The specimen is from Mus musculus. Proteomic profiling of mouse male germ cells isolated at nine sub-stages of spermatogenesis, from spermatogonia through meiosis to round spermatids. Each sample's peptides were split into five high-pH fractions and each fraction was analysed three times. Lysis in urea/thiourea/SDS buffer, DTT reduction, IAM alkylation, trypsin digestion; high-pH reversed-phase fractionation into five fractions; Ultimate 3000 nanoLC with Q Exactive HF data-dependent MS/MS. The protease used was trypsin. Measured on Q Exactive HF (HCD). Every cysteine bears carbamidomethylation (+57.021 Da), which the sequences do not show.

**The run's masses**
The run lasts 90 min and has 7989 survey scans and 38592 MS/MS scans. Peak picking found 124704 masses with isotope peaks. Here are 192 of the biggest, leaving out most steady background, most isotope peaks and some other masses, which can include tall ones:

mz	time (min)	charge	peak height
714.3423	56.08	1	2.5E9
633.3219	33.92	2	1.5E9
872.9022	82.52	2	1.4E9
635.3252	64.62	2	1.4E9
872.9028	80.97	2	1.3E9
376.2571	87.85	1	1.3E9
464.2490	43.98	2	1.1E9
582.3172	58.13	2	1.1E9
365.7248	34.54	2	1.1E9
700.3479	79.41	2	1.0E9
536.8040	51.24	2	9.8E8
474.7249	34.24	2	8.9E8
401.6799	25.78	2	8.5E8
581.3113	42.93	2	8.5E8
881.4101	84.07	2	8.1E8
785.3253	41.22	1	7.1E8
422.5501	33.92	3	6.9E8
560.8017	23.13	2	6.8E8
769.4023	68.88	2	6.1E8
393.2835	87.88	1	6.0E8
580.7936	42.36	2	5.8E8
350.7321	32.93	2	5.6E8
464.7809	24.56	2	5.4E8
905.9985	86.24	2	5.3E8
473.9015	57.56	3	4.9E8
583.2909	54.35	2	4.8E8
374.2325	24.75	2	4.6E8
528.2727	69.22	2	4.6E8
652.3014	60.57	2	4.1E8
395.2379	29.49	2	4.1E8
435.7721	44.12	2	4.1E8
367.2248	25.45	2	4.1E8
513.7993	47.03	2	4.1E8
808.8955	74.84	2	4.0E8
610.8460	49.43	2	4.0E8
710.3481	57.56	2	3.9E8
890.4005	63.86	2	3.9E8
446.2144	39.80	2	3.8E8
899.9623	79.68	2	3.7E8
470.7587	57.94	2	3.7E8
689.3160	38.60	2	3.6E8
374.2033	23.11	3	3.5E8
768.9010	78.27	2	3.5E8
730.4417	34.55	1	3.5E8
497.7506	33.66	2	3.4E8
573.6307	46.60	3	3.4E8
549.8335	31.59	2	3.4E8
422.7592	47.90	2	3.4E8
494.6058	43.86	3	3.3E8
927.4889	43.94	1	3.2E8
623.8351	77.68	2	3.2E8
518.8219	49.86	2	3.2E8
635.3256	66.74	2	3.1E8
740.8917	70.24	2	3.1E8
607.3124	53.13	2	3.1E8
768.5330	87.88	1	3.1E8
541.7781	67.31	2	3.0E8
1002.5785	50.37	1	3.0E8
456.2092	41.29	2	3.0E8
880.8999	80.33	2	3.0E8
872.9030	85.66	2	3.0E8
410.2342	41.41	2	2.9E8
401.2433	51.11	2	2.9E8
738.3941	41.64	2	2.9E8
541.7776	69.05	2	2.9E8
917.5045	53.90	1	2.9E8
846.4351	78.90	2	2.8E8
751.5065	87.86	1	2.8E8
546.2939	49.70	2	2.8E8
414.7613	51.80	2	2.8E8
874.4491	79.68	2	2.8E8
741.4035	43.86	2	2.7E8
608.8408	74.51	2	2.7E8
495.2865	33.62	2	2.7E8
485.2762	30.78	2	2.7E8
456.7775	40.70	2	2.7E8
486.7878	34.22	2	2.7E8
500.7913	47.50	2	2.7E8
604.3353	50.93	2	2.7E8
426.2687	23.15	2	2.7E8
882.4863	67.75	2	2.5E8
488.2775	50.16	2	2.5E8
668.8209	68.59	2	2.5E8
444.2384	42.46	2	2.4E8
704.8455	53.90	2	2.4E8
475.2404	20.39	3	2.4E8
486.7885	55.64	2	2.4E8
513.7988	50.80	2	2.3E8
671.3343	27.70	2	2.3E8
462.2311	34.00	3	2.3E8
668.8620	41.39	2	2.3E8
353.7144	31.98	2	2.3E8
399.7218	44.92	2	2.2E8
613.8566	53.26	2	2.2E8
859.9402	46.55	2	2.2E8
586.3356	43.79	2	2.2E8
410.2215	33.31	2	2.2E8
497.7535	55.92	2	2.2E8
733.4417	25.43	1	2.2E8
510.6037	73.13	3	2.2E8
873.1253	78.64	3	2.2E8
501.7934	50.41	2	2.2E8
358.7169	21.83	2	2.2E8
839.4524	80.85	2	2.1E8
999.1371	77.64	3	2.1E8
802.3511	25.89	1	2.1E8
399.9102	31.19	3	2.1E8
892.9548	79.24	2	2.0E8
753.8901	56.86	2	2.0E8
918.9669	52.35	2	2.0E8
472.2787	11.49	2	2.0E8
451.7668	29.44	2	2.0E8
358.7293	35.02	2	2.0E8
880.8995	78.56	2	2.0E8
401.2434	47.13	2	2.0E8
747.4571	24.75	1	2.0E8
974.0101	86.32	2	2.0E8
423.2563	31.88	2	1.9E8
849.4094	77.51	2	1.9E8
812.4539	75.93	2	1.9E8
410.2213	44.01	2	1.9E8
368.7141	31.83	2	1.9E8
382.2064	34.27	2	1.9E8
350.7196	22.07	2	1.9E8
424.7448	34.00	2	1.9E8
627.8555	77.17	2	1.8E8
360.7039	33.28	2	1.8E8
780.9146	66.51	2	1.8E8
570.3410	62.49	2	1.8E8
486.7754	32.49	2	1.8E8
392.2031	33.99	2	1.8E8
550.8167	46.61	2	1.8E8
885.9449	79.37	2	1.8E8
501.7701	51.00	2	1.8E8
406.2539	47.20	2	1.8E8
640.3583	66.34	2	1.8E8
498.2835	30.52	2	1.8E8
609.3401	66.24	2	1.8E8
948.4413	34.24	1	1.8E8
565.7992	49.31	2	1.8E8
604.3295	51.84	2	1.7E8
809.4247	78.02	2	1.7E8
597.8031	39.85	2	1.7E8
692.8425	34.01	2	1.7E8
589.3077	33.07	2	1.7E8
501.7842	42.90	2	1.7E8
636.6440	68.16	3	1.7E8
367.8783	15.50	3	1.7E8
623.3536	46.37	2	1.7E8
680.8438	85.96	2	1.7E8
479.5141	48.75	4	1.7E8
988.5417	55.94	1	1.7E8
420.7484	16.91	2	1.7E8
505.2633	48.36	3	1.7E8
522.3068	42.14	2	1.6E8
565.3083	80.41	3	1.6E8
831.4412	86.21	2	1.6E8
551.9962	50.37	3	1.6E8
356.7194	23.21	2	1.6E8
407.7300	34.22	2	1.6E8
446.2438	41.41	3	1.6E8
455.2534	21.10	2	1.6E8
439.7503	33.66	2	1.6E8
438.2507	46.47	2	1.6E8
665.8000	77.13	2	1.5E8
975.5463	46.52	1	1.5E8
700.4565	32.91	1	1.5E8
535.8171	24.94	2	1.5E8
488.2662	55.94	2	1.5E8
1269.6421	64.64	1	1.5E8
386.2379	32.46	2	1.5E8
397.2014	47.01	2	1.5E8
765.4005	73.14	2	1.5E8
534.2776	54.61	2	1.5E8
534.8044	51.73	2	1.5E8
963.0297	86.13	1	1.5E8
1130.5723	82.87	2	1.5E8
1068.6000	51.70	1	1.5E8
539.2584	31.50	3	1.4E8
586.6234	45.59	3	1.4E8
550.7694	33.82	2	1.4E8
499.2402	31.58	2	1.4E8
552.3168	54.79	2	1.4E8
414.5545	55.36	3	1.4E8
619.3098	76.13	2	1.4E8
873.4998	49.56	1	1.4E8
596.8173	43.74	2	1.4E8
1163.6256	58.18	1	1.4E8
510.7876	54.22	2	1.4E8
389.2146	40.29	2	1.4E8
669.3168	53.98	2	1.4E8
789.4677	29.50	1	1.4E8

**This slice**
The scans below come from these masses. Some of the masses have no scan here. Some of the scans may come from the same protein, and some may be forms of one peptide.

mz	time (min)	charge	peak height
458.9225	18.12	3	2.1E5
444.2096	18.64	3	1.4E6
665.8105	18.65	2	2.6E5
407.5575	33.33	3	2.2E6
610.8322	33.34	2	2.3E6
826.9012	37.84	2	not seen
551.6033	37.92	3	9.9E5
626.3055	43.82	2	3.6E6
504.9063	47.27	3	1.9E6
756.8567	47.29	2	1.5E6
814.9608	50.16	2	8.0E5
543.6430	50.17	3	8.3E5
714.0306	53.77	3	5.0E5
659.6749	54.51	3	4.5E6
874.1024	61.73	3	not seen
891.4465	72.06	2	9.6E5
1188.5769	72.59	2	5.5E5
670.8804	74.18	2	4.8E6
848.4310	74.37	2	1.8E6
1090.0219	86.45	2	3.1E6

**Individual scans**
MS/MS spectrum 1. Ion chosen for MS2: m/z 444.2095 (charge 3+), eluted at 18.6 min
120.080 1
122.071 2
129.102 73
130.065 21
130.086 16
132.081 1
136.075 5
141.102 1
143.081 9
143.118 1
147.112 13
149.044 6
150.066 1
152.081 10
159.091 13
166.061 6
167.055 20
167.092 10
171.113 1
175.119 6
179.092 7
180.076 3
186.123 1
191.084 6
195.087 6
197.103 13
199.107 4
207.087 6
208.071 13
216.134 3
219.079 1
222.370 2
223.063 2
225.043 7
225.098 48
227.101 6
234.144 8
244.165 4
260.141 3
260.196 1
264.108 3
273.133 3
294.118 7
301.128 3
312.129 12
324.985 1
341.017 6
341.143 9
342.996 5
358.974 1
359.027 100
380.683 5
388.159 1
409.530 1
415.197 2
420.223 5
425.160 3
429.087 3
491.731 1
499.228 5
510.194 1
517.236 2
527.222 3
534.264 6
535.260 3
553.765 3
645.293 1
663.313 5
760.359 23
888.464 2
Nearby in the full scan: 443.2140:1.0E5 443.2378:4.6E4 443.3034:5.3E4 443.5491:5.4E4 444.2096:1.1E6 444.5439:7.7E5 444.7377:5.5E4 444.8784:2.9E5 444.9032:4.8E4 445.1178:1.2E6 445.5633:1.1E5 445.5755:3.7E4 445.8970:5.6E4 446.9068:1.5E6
Suggested sequence: SHSMKPENWSK
Certainty: high, 99%
Runners-up: n/a
From: Mediator of RNA polymerase II transcription subunit 1 (Med1, Q925J9)
Matched peaks: {"y1": 147.112, "y2": 234.144, "y3": 420.223, "y4": 534.264, "y5": 663.313, "y6": 760.359, "y6^2+": 380.683, "y9^2+": 553.765, "y10^3+": 415.197, "b2": 225.098, "b3": 312.129, "y1-H2O": 129.102, "y1-NH3": 130.086, "y2-H2O": 216.134, "y4-NH3": 517.236, "y5-H2O": 645.293, "b2-H2O": 207.087, "b3-H2O": 294.118, "b4-H2O": 425.160, "a2": 197.103, "PEN internal": 341.143, "NWS internal": 388.159, "PENW internal": 527.222, "immonium W": 159.091}

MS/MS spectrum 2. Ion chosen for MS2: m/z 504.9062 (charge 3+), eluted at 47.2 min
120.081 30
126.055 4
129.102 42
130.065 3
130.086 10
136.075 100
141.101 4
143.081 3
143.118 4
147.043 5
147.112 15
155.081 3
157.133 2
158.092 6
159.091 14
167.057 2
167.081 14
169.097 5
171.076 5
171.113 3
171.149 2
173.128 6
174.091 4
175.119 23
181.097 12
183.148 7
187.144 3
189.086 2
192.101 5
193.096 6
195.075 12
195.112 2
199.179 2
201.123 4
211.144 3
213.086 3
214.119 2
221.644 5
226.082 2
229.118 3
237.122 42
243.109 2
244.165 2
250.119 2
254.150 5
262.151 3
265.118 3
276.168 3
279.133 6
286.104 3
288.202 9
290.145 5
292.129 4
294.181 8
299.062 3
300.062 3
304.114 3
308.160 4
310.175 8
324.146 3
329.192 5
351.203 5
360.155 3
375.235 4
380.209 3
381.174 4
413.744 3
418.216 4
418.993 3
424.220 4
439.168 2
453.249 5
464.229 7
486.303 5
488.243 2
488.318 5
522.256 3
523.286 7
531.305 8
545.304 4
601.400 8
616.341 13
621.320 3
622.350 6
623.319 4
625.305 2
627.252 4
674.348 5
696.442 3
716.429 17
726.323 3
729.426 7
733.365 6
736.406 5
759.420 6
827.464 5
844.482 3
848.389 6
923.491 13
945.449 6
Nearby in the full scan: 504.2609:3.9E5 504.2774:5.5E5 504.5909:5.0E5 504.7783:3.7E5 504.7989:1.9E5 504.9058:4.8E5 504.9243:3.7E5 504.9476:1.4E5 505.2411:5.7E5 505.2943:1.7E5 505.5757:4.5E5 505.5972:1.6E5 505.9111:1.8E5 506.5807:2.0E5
Suggested sequence: TYSTDWHVVNYK
Certainty: high, 99%
Runners-up: n/a
From: Dedicator of cytokinesis protein 11 (Dock11, A2AF47)
Matched peaks: {"y1": 147.112, "y2": 310.175, "y3": 424.220, "y4": 523.286, "y4^2+": 262.151, "y5": 622.350, "y6": 759.420, "y6^2+": 380.209, "b2": 265.118, "y1-H2O": 129.102, "y1-NH3": 130.086, "y8-NH3^2+": 522.256, "a2": 237.122, "STD-H2O internal": 286.104, "STD internal": 304.114, "DWH internal": 439.168, "immonium Y": 136.075, "immonium W": 159.091}

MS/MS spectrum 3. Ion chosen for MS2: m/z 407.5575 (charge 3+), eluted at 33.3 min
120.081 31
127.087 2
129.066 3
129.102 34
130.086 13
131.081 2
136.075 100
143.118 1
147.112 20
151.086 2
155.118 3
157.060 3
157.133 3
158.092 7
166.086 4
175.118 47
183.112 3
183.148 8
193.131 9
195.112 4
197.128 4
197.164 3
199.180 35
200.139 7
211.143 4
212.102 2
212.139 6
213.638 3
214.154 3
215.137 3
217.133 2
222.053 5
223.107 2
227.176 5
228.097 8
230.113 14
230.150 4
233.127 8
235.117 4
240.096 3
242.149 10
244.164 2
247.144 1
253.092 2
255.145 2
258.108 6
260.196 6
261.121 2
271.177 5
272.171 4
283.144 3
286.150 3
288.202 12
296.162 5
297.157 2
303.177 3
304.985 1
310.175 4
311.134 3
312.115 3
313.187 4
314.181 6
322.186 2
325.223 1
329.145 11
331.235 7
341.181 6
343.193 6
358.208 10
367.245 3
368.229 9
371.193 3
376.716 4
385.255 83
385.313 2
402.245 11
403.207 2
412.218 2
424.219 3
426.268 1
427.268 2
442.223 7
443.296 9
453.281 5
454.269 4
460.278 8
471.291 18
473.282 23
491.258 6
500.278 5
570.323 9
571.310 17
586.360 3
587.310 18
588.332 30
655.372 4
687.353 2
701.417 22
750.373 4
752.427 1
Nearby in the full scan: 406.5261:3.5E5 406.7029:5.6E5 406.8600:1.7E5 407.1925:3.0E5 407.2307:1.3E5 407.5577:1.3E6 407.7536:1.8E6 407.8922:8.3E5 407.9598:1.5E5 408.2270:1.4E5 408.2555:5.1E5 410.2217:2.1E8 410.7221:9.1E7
Suggested sequence: KTQIYSDPLR
Certainty: high, 99%
Runners-up: n/a
From: Dedicator of cytokinesis protein 11 (Dock11, A2AF47)
Matched peaks: {"y1": 175.118, "y2": 288.202, "y3": 385.255, "y3^2+": 193.131, "y4": 500.278, "y5": 587.310, "y6": 750.373, "b2": 230.150, "b3": 358.208, "b4": 471.291, "y1-NH3": 158.092, "y2-NH3": 271.177, "y3-H2O": 367.245, "y3-NH3": 368.229, "b2-H2O": 212.139, "b3-NH3": 341.181, "b4-H2O": 453.281, "b4-NH3": 454.269, "a4": 443.296, "PL-CO internal": 183.148, "PL internal": 211.143, "TQ-H2O internal": 212.102, "QI-CO internal": 214.154, "TQ internal": 230.113, "QI internal": 242.149, "immonium Y": 136.075}

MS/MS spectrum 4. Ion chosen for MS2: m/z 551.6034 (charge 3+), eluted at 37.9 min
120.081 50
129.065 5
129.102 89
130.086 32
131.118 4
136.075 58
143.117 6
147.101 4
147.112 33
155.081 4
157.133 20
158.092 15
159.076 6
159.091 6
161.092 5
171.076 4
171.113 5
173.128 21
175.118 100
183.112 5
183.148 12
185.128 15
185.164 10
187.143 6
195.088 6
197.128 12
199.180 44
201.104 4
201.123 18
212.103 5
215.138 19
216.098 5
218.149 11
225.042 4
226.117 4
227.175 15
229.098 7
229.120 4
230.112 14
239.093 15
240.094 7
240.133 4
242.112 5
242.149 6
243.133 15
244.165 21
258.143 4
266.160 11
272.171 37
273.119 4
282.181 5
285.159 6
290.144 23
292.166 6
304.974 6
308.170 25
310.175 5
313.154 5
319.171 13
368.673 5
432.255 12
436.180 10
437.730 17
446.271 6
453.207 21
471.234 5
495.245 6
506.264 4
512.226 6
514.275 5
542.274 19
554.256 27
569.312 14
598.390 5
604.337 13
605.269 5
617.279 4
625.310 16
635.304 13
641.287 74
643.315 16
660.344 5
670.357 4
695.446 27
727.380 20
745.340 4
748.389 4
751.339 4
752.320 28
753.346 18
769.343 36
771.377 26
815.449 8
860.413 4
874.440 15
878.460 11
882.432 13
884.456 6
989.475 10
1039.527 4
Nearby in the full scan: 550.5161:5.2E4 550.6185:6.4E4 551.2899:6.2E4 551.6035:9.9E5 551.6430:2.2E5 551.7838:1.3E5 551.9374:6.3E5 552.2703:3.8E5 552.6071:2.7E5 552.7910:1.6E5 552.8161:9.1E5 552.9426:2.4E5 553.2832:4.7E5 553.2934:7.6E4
Suggested sequence: LGHYATQLQSTYDR
Certainty: high, 99%
Runners-up: n/a
From: Signal transducer and activator of transcription 5B (Stat5b, P42232)
Matched peaks: {"y1": 175.118, "y2": 290.144, "y3": 453.207, "y4": 554.256, "y5": 641.287, "y6": 769.343, "y7": 882.432, "b2": 171.113, "b3": 308.170, "b4": 471.234, "b5": 542.274, "b6": 643.315, "b7": 771.377, "b8": 884.456, "y1-NH3": 158.092, "y2-NH3": 273.119, "y3-NH3": 436.180, "y6-H2O": 751.339, "y6-NH3": 752.320, "b6-H2O": 625.310, "b6-H2O^2+": 313.154, "a2": 143.117, "a5": 514.275, "immonium Y": 136.075}

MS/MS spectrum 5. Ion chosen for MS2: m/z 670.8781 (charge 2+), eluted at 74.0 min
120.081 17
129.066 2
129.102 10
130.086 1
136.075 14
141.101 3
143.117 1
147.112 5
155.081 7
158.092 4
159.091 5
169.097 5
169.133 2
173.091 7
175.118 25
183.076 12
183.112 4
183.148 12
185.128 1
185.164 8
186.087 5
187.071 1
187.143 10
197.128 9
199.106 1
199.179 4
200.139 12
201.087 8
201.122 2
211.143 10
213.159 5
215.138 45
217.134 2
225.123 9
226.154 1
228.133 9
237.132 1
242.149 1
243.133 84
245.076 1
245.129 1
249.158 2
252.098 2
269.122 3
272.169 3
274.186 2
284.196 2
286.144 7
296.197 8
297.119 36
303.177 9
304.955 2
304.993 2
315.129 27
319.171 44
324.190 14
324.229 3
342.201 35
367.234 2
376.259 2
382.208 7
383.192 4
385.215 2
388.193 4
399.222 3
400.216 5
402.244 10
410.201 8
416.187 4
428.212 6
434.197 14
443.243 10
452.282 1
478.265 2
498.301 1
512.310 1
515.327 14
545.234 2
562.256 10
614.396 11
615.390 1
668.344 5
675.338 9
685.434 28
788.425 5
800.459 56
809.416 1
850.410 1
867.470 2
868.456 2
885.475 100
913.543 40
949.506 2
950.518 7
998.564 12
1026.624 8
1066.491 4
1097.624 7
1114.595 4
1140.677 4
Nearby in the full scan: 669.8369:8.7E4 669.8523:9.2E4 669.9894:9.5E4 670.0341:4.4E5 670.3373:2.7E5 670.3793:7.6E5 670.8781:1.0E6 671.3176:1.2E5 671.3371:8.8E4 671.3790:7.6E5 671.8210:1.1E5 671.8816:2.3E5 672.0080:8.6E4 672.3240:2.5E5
Suggested sequence: EANLLN[Deamidated]AVIVQR
Certainty: high, 99%
Runners-up: n/a
From: NSFL1 cofactor p47 (Nsfl1c, Q9CZ44)
Matched peaks: {"y1": 175.118, "y2": 303.177, "y3": 402.244, "y4": 515.327, "y5": 614.396, "y6": 685.434, "y7": 800.459, "y8": 913.543, "y9": 1026.624, "y10": 1140.677, "b2": 201.087, "b3": 315.129, "b4": 428.212, "y1-NH3": 158.092, "y3-NH3": 385.215, "y4-NH3": 498.301, "b2-H2O": 183.076, "b3-H2O": 297.119, "b4-H2O": 410.201, "a2": 173.091, "a4": 400.216, "AVI internal": 284.196, "LLN[Deamidated] internal": 342.201, "LN[Deamidated]AV internal": 399.222}

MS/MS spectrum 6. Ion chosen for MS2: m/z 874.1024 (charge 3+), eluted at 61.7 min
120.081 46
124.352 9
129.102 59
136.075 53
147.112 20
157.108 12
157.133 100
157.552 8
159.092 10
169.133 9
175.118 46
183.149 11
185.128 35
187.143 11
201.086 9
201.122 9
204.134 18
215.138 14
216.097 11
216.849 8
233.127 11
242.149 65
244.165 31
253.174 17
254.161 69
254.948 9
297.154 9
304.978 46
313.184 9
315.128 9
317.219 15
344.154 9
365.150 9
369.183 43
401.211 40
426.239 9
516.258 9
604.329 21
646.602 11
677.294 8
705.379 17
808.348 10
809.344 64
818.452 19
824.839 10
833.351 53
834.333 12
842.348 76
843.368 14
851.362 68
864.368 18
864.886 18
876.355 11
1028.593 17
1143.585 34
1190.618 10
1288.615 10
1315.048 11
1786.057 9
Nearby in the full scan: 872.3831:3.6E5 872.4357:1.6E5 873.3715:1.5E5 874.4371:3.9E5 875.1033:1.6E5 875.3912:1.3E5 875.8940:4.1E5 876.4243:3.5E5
Suggested sequence: ALGAADLMEHHSGSQSPLLTTGELGK
Certainty: fairly high, 90%
Runners-up: n/a
From: Mediator of RNA polymerase II transcription subunit 1 (Med1, Q925J9)
Matched peaks: {"y1": 147.112, "y2": 204.134, "y3": 317.219, "y6": 604.329, "y7": 705.379, "y8": 818.452, "y10": 1028.593, "b2": 185.128, "b3": 242.149, "b4": 313.184, "y1-H2O": 129.102, "a2": 157.133, "GAAD internal": 315.128}

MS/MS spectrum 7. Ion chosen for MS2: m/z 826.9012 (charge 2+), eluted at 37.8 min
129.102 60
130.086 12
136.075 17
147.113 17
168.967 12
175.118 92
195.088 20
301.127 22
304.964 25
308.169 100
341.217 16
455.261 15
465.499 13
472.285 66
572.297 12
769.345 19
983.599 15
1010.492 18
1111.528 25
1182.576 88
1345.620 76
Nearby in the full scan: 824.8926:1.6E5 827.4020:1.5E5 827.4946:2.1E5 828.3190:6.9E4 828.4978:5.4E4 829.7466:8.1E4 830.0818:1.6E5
The same neutral mass as scan 4, in a different charge state and at about the same time. Shared peaks include that scan's b3, y1 and y6.
Suggested sequence: LGHYATQLQSTYDR
Certainty: fairly high, 90%
Runners-up: n/a
From: Signal transducer and activator of transcription 5B (Stat5b, P42232)
Matched peaks: {"y1": 175.118, "y6": 769.345, "y8": 1010.492, "y9": 1111.528, "y10": 1182.576, "y11": 1345.620, "b3": 308.169, "GH internal": 195.088, "HY internal": 301.127, "immonium Y": 136.075}

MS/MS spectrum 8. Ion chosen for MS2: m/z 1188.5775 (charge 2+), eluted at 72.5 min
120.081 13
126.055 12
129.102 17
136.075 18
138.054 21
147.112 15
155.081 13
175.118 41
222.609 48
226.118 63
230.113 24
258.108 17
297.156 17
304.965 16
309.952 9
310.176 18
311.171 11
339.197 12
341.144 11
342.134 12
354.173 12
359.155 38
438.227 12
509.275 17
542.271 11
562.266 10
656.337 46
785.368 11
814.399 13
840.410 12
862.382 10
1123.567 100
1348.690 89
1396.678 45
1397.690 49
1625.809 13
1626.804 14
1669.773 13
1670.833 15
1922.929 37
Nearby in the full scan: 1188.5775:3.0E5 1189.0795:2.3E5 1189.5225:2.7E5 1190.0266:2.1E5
Suggested sequence: VTQETFGTYPQPQLEFAQYK picked at isotope +1
Certainty: fairly high, 90%
Runners-up: n/a
From: Centromere protein N (Cenpn, Q9CZW2)
Matched peaks: {"y1": 147.112, "y2": 310.176, "y3": 438.227, "y4": 509.275, "y5": 656.337, "y6": 785.368, "y9": 1123.567, "y11": 1348.690, "y1-H2O": 129.102, "b3-H2O": 311.171, "TQE-H2O internal": 341.144, "QPQ internal": 354.173, "TQE internal": 359.155, "immonium F": 120.081, "immonium Y": 136.075}

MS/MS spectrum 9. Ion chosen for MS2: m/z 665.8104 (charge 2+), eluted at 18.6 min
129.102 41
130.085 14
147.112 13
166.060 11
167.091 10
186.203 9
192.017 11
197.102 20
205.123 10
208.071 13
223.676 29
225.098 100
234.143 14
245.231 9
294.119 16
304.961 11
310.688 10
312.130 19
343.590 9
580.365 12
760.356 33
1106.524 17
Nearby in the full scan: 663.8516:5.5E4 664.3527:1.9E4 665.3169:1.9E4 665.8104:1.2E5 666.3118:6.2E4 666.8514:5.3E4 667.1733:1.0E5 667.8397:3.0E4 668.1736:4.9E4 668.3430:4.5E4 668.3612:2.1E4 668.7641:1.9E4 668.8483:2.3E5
Same neutral mass as scan 1, at another charge and at about the same time. Recurring here: that scan's b2, b3, y1, y2 and y6.
Suggested sequence: SHSMKPENWSK
Certainty: high, 99%
Runners-up: n/a
From: Mediator of RNA polymerase II transcription subunit 1 (Med1, Q925J9)
Matched peaks: {"y1": 147.112, "y2": 234.143, "y6": 760.356, "y9": 1106.524, "b2": 225.098, "b3": 312.130, "y1-H2O": 129.102, "y1-NH3": 130.085, "b3-H2O": 294.119, "a2": 197.102}

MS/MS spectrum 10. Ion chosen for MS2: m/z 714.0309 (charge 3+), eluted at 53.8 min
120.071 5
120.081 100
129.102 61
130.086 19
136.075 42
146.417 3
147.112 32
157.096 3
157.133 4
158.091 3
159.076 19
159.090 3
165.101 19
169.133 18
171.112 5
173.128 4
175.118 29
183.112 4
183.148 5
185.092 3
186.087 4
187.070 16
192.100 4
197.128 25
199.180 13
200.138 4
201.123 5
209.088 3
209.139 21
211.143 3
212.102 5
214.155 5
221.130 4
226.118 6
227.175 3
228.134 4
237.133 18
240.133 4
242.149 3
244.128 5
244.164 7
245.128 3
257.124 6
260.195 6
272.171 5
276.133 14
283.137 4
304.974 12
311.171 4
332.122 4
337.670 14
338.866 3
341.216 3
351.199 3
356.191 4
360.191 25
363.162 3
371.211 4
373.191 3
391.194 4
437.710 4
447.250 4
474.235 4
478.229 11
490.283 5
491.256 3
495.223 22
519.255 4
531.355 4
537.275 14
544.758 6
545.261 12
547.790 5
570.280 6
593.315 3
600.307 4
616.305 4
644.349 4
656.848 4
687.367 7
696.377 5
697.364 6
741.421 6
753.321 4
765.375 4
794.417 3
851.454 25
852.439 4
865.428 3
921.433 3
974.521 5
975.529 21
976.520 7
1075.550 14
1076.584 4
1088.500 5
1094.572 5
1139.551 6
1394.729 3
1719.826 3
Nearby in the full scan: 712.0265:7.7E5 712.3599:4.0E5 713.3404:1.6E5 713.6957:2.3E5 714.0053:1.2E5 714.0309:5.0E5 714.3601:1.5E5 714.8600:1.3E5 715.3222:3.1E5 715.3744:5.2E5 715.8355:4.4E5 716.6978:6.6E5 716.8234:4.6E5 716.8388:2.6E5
Suggested sequence: HVATQHAEDVYQQTASLLK picked at isotope +1
Certainty: high, 99%
Runners-up: n/a
From: Thiosulfate sulfurtransferase/rhodanese-like domain-containing protein 2 (Tstd2, Q3U269)
Matched peaks: {"y1": 147.112, "y2": 260.195, "y5": 531.355, "y12": 1394.729, "b2": 237.133, "b5": 537.275, "b6^2+": 337.670, "b7^2+": 373.191, "b8^2+": 437.710, "b9^2+": 495.223, "b10": 1088.500, "b10^2+": 544.758, "y1-H2O": 129.102, "y1-NH3": 130.086, "a2": 209.139, "VYQ internal": 391.194, "VYQQ internal": 519.255, "immonium Y": 136.075, "b10^2+ isotope": 545.261}

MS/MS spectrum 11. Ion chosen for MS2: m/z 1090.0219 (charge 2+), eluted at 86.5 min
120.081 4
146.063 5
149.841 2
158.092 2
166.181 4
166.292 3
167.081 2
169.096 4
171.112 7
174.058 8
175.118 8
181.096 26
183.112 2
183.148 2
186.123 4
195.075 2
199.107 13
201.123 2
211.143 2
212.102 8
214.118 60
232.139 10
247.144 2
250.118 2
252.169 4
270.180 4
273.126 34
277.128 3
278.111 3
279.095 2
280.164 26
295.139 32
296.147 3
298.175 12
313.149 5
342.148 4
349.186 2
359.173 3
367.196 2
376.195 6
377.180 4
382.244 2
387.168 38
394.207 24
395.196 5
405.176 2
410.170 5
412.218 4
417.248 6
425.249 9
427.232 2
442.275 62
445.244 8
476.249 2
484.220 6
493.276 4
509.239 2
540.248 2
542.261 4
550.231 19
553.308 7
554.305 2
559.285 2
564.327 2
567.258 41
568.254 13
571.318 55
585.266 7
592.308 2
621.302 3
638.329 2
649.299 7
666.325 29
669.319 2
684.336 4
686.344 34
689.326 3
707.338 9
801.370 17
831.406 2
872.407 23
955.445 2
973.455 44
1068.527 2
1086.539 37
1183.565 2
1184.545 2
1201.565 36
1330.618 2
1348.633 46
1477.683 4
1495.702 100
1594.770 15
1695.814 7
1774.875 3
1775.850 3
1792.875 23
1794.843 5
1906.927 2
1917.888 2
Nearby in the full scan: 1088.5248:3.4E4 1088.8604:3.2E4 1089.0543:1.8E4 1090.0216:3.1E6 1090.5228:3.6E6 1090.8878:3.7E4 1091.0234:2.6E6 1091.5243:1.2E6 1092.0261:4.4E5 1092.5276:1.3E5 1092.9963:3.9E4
Suggested sequence: [Acetyl]-MVNPTVFFDITADDEPLGR
Certainty: high, 99%
Runners-up: n/a
From: Peptidyl-prolyl cis-trans isomerase A (Ppia, P17742)
Matched peaks: {"y1": 175.118, "y2": 232.139, "y4": 442.275, "y5": 571.318, "y6": 686.344, "y7": 801.370, "y8": 872.407, "y9": 973.455, "y10": 1086.539, "y11": 1201.565, "y12": 1348.633, "y13": 1495.702, "y14": 1594.770, "y15": 1695.814, "y16": 1792.875, "y17": 1906.927, "b1": 174.058, "b2": 273.126, "b3": 387.168, "b4": 484.220, "b5": 585.266, "b6": 684.336, "b7": 831.406, "y1-NH3": 158.092, "y4-NH3": 425.249, "y5-H2O": 553.308, "y6-NH3": 669.319, "y9-H2O": 955.445, "y10-H2O": 1068.527, "y11-H2O": 1183.565, "y11-NH3": 1184.545, "y12-H2O": 1330.618, "y13-H2O": 1477.683, "y16-NH3": 1775.850, "b5-H2O": 567.258, "b6-H2O": 666.325, "a1": 146.063, "a3": 359.173, "LG internal": 171.112, "PT-H2O internal": 181.096, "TV-H2O internal": 183.112, "PL-CO internal": 183.148, "VN-CO internal": 186.123, "PT internal": 199.107, "TV internal": 201.123, "PL internal": 211.143, "NP internal": 212.102, "VN internal": 214.118, "VF internal": 247.144, "PTV-H2O internal": 280.164, "NPT-H2O internal": 295.139, "PTV internal": 298.175, "NPT internal": 313.149, "FFD internal": 410.170, "VNPT internal": 412.218, "PTVF internal": 445.244, "VFFD internal": 509.239, "PTVFF internal": 592.308, "PTVFFD internal": 707.338, "immonium F": 120.081}

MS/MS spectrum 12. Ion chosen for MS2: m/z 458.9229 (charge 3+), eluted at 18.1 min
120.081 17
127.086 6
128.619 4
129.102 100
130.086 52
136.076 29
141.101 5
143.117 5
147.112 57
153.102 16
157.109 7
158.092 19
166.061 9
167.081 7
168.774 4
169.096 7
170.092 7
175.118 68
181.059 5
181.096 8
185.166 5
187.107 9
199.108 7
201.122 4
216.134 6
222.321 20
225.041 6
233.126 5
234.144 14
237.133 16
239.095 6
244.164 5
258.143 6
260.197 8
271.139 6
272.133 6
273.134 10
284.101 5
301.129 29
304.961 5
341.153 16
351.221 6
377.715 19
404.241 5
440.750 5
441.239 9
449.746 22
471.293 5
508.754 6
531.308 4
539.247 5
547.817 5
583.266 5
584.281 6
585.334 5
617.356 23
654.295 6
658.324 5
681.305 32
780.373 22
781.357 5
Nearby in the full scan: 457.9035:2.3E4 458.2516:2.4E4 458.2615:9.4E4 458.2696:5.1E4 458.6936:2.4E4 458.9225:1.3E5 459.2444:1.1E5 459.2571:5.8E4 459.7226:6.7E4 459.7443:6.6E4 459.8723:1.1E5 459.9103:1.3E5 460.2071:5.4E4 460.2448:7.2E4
Suggested sequence: RHSGQDVHVVLK
Certainty: fairly high, 90%
Runners-up: n/a
From: NSFL1 cofactor p47 (Nsfl1c, Q9CZ44)
Matched peaks: {"y1": 147.112, "y2": 260.197, "b6": 681.305, "b6^2+": 341.153, "b7": 780.373, "b9^2+": 508.754, "y1-H2O": 129.102, "y1-NH3": 130.086}

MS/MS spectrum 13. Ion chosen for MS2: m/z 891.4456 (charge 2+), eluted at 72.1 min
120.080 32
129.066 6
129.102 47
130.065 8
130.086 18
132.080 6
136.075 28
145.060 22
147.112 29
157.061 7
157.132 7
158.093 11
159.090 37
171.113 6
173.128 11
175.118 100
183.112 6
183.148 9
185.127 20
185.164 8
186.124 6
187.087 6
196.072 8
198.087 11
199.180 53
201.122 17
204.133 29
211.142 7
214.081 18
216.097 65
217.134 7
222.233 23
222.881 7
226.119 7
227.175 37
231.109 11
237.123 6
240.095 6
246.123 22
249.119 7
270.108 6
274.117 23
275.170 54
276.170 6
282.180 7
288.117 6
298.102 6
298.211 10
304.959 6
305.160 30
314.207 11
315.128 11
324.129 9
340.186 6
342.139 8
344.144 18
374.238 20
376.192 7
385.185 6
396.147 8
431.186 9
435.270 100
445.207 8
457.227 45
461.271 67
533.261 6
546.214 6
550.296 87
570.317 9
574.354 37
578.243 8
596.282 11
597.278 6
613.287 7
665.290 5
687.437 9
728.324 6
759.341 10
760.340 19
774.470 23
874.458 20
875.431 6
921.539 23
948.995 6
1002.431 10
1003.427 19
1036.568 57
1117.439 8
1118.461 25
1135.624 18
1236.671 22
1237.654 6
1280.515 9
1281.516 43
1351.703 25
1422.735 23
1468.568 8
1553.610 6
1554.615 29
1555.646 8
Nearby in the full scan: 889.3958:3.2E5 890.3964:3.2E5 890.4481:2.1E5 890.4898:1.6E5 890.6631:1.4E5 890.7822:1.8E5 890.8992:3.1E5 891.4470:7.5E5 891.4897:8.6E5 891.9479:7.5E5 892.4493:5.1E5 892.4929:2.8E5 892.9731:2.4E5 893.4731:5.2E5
Suggested sequence: GSSQADTVDFSIISVAGK
Certainty: high, 99%
Runners-up: n/a
From: Mediator of RNA polymerase II transcription subunit 1 (Med1, Q925J9)
Matched peaks: {"y1": 147.112, "y2": 204.133, "y3": 275.170, "y4": 374.238, "y5": 461.271, "y6": 574.354, "y7": 687.437, "y8": 774.470, "y9": 921.539, "y10": 1036.568, "y11": 1135.624, "y12": 1236.671, "y13": 1351.703, "y14": 1422.735, "b2": 145.060, "b5": 431.186, "b6": 546.214, "y1-H2O": 129.102, "y1-NH3": 130.086, "y2-H2O": 186.124, "b3-H2O": 214.081, "b4-H2O": 342.139, "b8-H2O": 728.324, "ADT-H2O internal": 270.108, "ADT internal": 288.117, "SII internal": 314.207, "QAD internal": 315.128, "immonium F": 120.080}

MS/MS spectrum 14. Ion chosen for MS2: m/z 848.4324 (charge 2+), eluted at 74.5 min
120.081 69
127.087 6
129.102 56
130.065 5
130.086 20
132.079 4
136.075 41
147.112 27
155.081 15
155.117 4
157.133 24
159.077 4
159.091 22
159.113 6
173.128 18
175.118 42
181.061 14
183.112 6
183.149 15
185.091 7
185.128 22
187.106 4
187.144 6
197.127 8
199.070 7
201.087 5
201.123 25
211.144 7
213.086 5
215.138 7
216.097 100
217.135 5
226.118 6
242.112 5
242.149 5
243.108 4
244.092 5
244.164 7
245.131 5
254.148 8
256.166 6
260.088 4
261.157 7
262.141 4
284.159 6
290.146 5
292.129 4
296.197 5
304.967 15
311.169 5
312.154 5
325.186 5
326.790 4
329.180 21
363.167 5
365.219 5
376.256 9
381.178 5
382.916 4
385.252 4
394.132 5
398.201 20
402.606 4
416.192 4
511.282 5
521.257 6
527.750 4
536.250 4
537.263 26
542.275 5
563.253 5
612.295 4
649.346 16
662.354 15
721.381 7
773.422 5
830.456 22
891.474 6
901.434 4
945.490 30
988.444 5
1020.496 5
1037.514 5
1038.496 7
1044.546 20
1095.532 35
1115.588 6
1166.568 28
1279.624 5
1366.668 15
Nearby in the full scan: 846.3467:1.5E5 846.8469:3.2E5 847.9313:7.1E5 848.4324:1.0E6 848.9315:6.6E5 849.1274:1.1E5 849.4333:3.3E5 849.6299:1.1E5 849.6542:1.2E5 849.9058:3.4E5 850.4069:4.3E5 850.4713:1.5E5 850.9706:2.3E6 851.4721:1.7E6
Suggested sequence: SQLSLAGSTEALGDAFK picked at isotope +1
Certainty: high, 99%
Runners-up: n/a
From: Coiled-coil domain containing 71 like (Ccdc71l, E9Q4T4)
Matched peaks: {"y1": 147.112, "y3": 365.219, "y5": 537.263, "y7": 721.381, "y10": 1038.496, "y11": 1095.532, "y12": 1166.568, "y14": 1366.668, "b2": 216.097, "b3": 329.180, "y1-H2O": 129.102, "y1-NH3": 130.086, "y10-H2O": 1020.496, "b2-NH3": 199.070, "b3-H2O": 311.169, "b3-NH3": 312.154, "b4-H2O": 398.201, "b5-H2O": 511.282, "LAG internal": 242.149, "GDA internal": 244.092, "immonium F": 120.081}

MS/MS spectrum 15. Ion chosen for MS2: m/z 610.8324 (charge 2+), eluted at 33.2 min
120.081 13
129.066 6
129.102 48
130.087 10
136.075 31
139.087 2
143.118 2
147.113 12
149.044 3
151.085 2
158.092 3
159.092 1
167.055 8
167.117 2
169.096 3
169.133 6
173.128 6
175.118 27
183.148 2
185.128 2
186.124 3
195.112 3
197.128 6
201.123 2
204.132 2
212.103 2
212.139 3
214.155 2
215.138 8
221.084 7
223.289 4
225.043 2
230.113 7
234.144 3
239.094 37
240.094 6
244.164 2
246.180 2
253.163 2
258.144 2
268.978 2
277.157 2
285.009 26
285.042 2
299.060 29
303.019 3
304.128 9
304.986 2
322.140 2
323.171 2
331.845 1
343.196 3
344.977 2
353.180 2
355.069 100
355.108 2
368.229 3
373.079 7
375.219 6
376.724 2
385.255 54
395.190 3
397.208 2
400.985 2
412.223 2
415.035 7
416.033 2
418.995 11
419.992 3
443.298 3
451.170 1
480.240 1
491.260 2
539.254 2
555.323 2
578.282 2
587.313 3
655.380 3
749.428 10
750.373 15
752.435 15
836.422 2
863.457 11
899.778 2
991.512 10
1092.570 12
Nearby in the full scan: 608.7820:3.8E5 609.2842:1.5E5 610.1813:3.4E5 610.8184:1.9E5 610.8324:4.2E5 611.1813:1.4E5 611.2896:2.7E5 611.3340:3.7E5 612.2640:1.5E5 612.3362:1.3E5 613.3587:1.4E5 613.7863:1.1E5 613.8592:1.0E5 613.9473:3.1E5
The same neutral mass as scan 3, at another charge and at about the same time. The peaks in common include scan 3's y1, y3, y5 and y6.
Suggested sequence: KTQIYSDPLR
Certainty: high, 99%
Runners-up: n/a
From: Dedicator of cytokinesis protein 11 (Dock11, A2AF47)
Matched peaks: {"y1": 175.118, "y3": 385.255, "y5": 587.313, "y6": 750.373, "y7": 863.457, "y8": 991.512, "y9": 1092.570, "b7": 836.422, "y1-NH3": 158.092, "y3-NH3": 368.229, "b2-H2O": 212.139, "TQI internal": 343.196, "immonium Y": 136.075}

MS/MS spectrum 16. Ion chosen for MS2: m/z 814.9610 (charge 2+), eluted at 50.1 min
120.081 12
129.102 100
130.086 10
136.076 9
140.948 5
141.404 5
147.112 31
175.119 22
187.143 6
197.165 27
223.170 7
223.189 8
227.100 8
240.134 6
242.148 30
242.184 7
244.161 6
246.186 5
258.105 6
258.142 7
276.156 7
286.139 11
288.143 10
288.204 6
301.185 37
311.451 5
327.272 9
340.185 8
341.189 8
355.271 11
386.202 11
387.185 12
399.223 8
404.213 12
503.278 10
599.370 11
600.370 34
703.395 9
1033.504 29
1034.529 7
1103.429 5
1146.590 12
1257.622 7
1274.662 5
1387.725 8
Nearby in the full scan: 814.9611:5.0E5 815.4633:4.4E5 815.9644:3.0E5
Suggested sequence: KIIQINTDSLVQEK
Certainty: high, 99%
Runners-up: n/a
From: Dedicator of cytokinesis protein 11 (Dock11, A2AF47)
Matched peaks: {"y1": 147.112, "y2": 276.156, "y3": 404.213, "y4": 503.278, "y6": 703.395, "y9": 1033.504, "y10": 1146.590, "y11": 1274.662, "y12": 1387.725, "b2": 242.184, "b3": 355.271, "y1-H2O": 129.102, "y1-NH3": 130.086, "y2-H2O": 258.142, "y3-H2O": 386.202, "y3-NH3": 387.185, "y11-NH3": 1257.622, "a3": 327.272}

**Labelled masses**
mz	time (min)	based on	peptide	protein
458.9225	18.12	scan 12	RHSGQDVHVVLK	Nsfl1c
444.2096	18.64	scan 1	SHSMKPENWSK	Med1
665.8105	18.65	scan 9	SHSMKPENWSK	Med1
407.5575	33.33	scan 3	KTQIYSDPLR	Dock11
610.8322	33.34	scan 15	KTQIYSDPLR	Dock11
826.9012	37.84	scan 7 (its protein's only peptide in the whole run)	LGHYATQLQSTYDR	Stat5b (rests on one peptide)
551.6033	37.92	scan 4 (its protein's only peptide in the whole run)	LGHYATQLQSTYDR	Stat5b (rests on one peptide)
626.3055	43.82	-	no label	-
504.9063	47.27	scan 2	TYSTDWHVVNYK	Dock11
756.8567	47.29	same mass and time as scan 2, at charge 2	TYSTDWHVVNYK	Dock11
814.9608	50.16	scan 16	KIIQINTDSLVQEK	Dock11
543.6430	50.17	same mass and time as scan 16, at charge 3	KIIQINTDSLVQEK	Dock11
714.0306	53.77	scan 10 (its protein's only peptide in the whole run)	HVATQHAEDVYQQTASLLK picked at isotope +1	Tstd2 (rests on one peptide)
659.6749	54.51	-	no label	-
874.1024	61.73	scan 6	ALGAADLMEHHSGSQSPLLTTGELGK	Med1
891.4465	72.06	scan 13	GSSQADTVDFSIISVAGK	Med1
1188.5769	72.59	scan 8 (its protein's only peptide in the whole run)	VTQETFGTYPQPQLEFAQYK picked at isotope +1	Cenpn (rests on one peptide)
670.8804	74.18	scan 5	EANLLN[Deamidated]AVIVQR	Nsfl1c
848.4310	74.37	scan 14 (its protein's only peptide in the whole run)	SQLSLAGSTEALGDAFK picked at isotope +1	Ccdc71l (rests on one peptide)
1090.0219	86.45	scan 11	[Acetyl]-MVNPTVFFDITADDEPLGR	Ppia

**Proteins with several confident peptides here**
- Scans 1, 6, 9 and 13: 3 peptides of Mediator of RNA polymerase II transcription subunit 1 (Med1, Q925J9). These scans cover residues 922-965 and 1519-1529 of its 1575 residues.
- Scans 2, 3, 15 and 16: 3 peptides of Dedicator of cytokinesis protein 11 (Dock11, A2AF47). These scans cover residues 53-62, 107-118 and 269-282 of its 2073 residues.
- Scans 5 and 12: 2 peptides of NSFL1 cofactor p47 (Nsfl1c, Q9CZ44). These scans cover residues 174-185 and 357-368 of its 370 residues.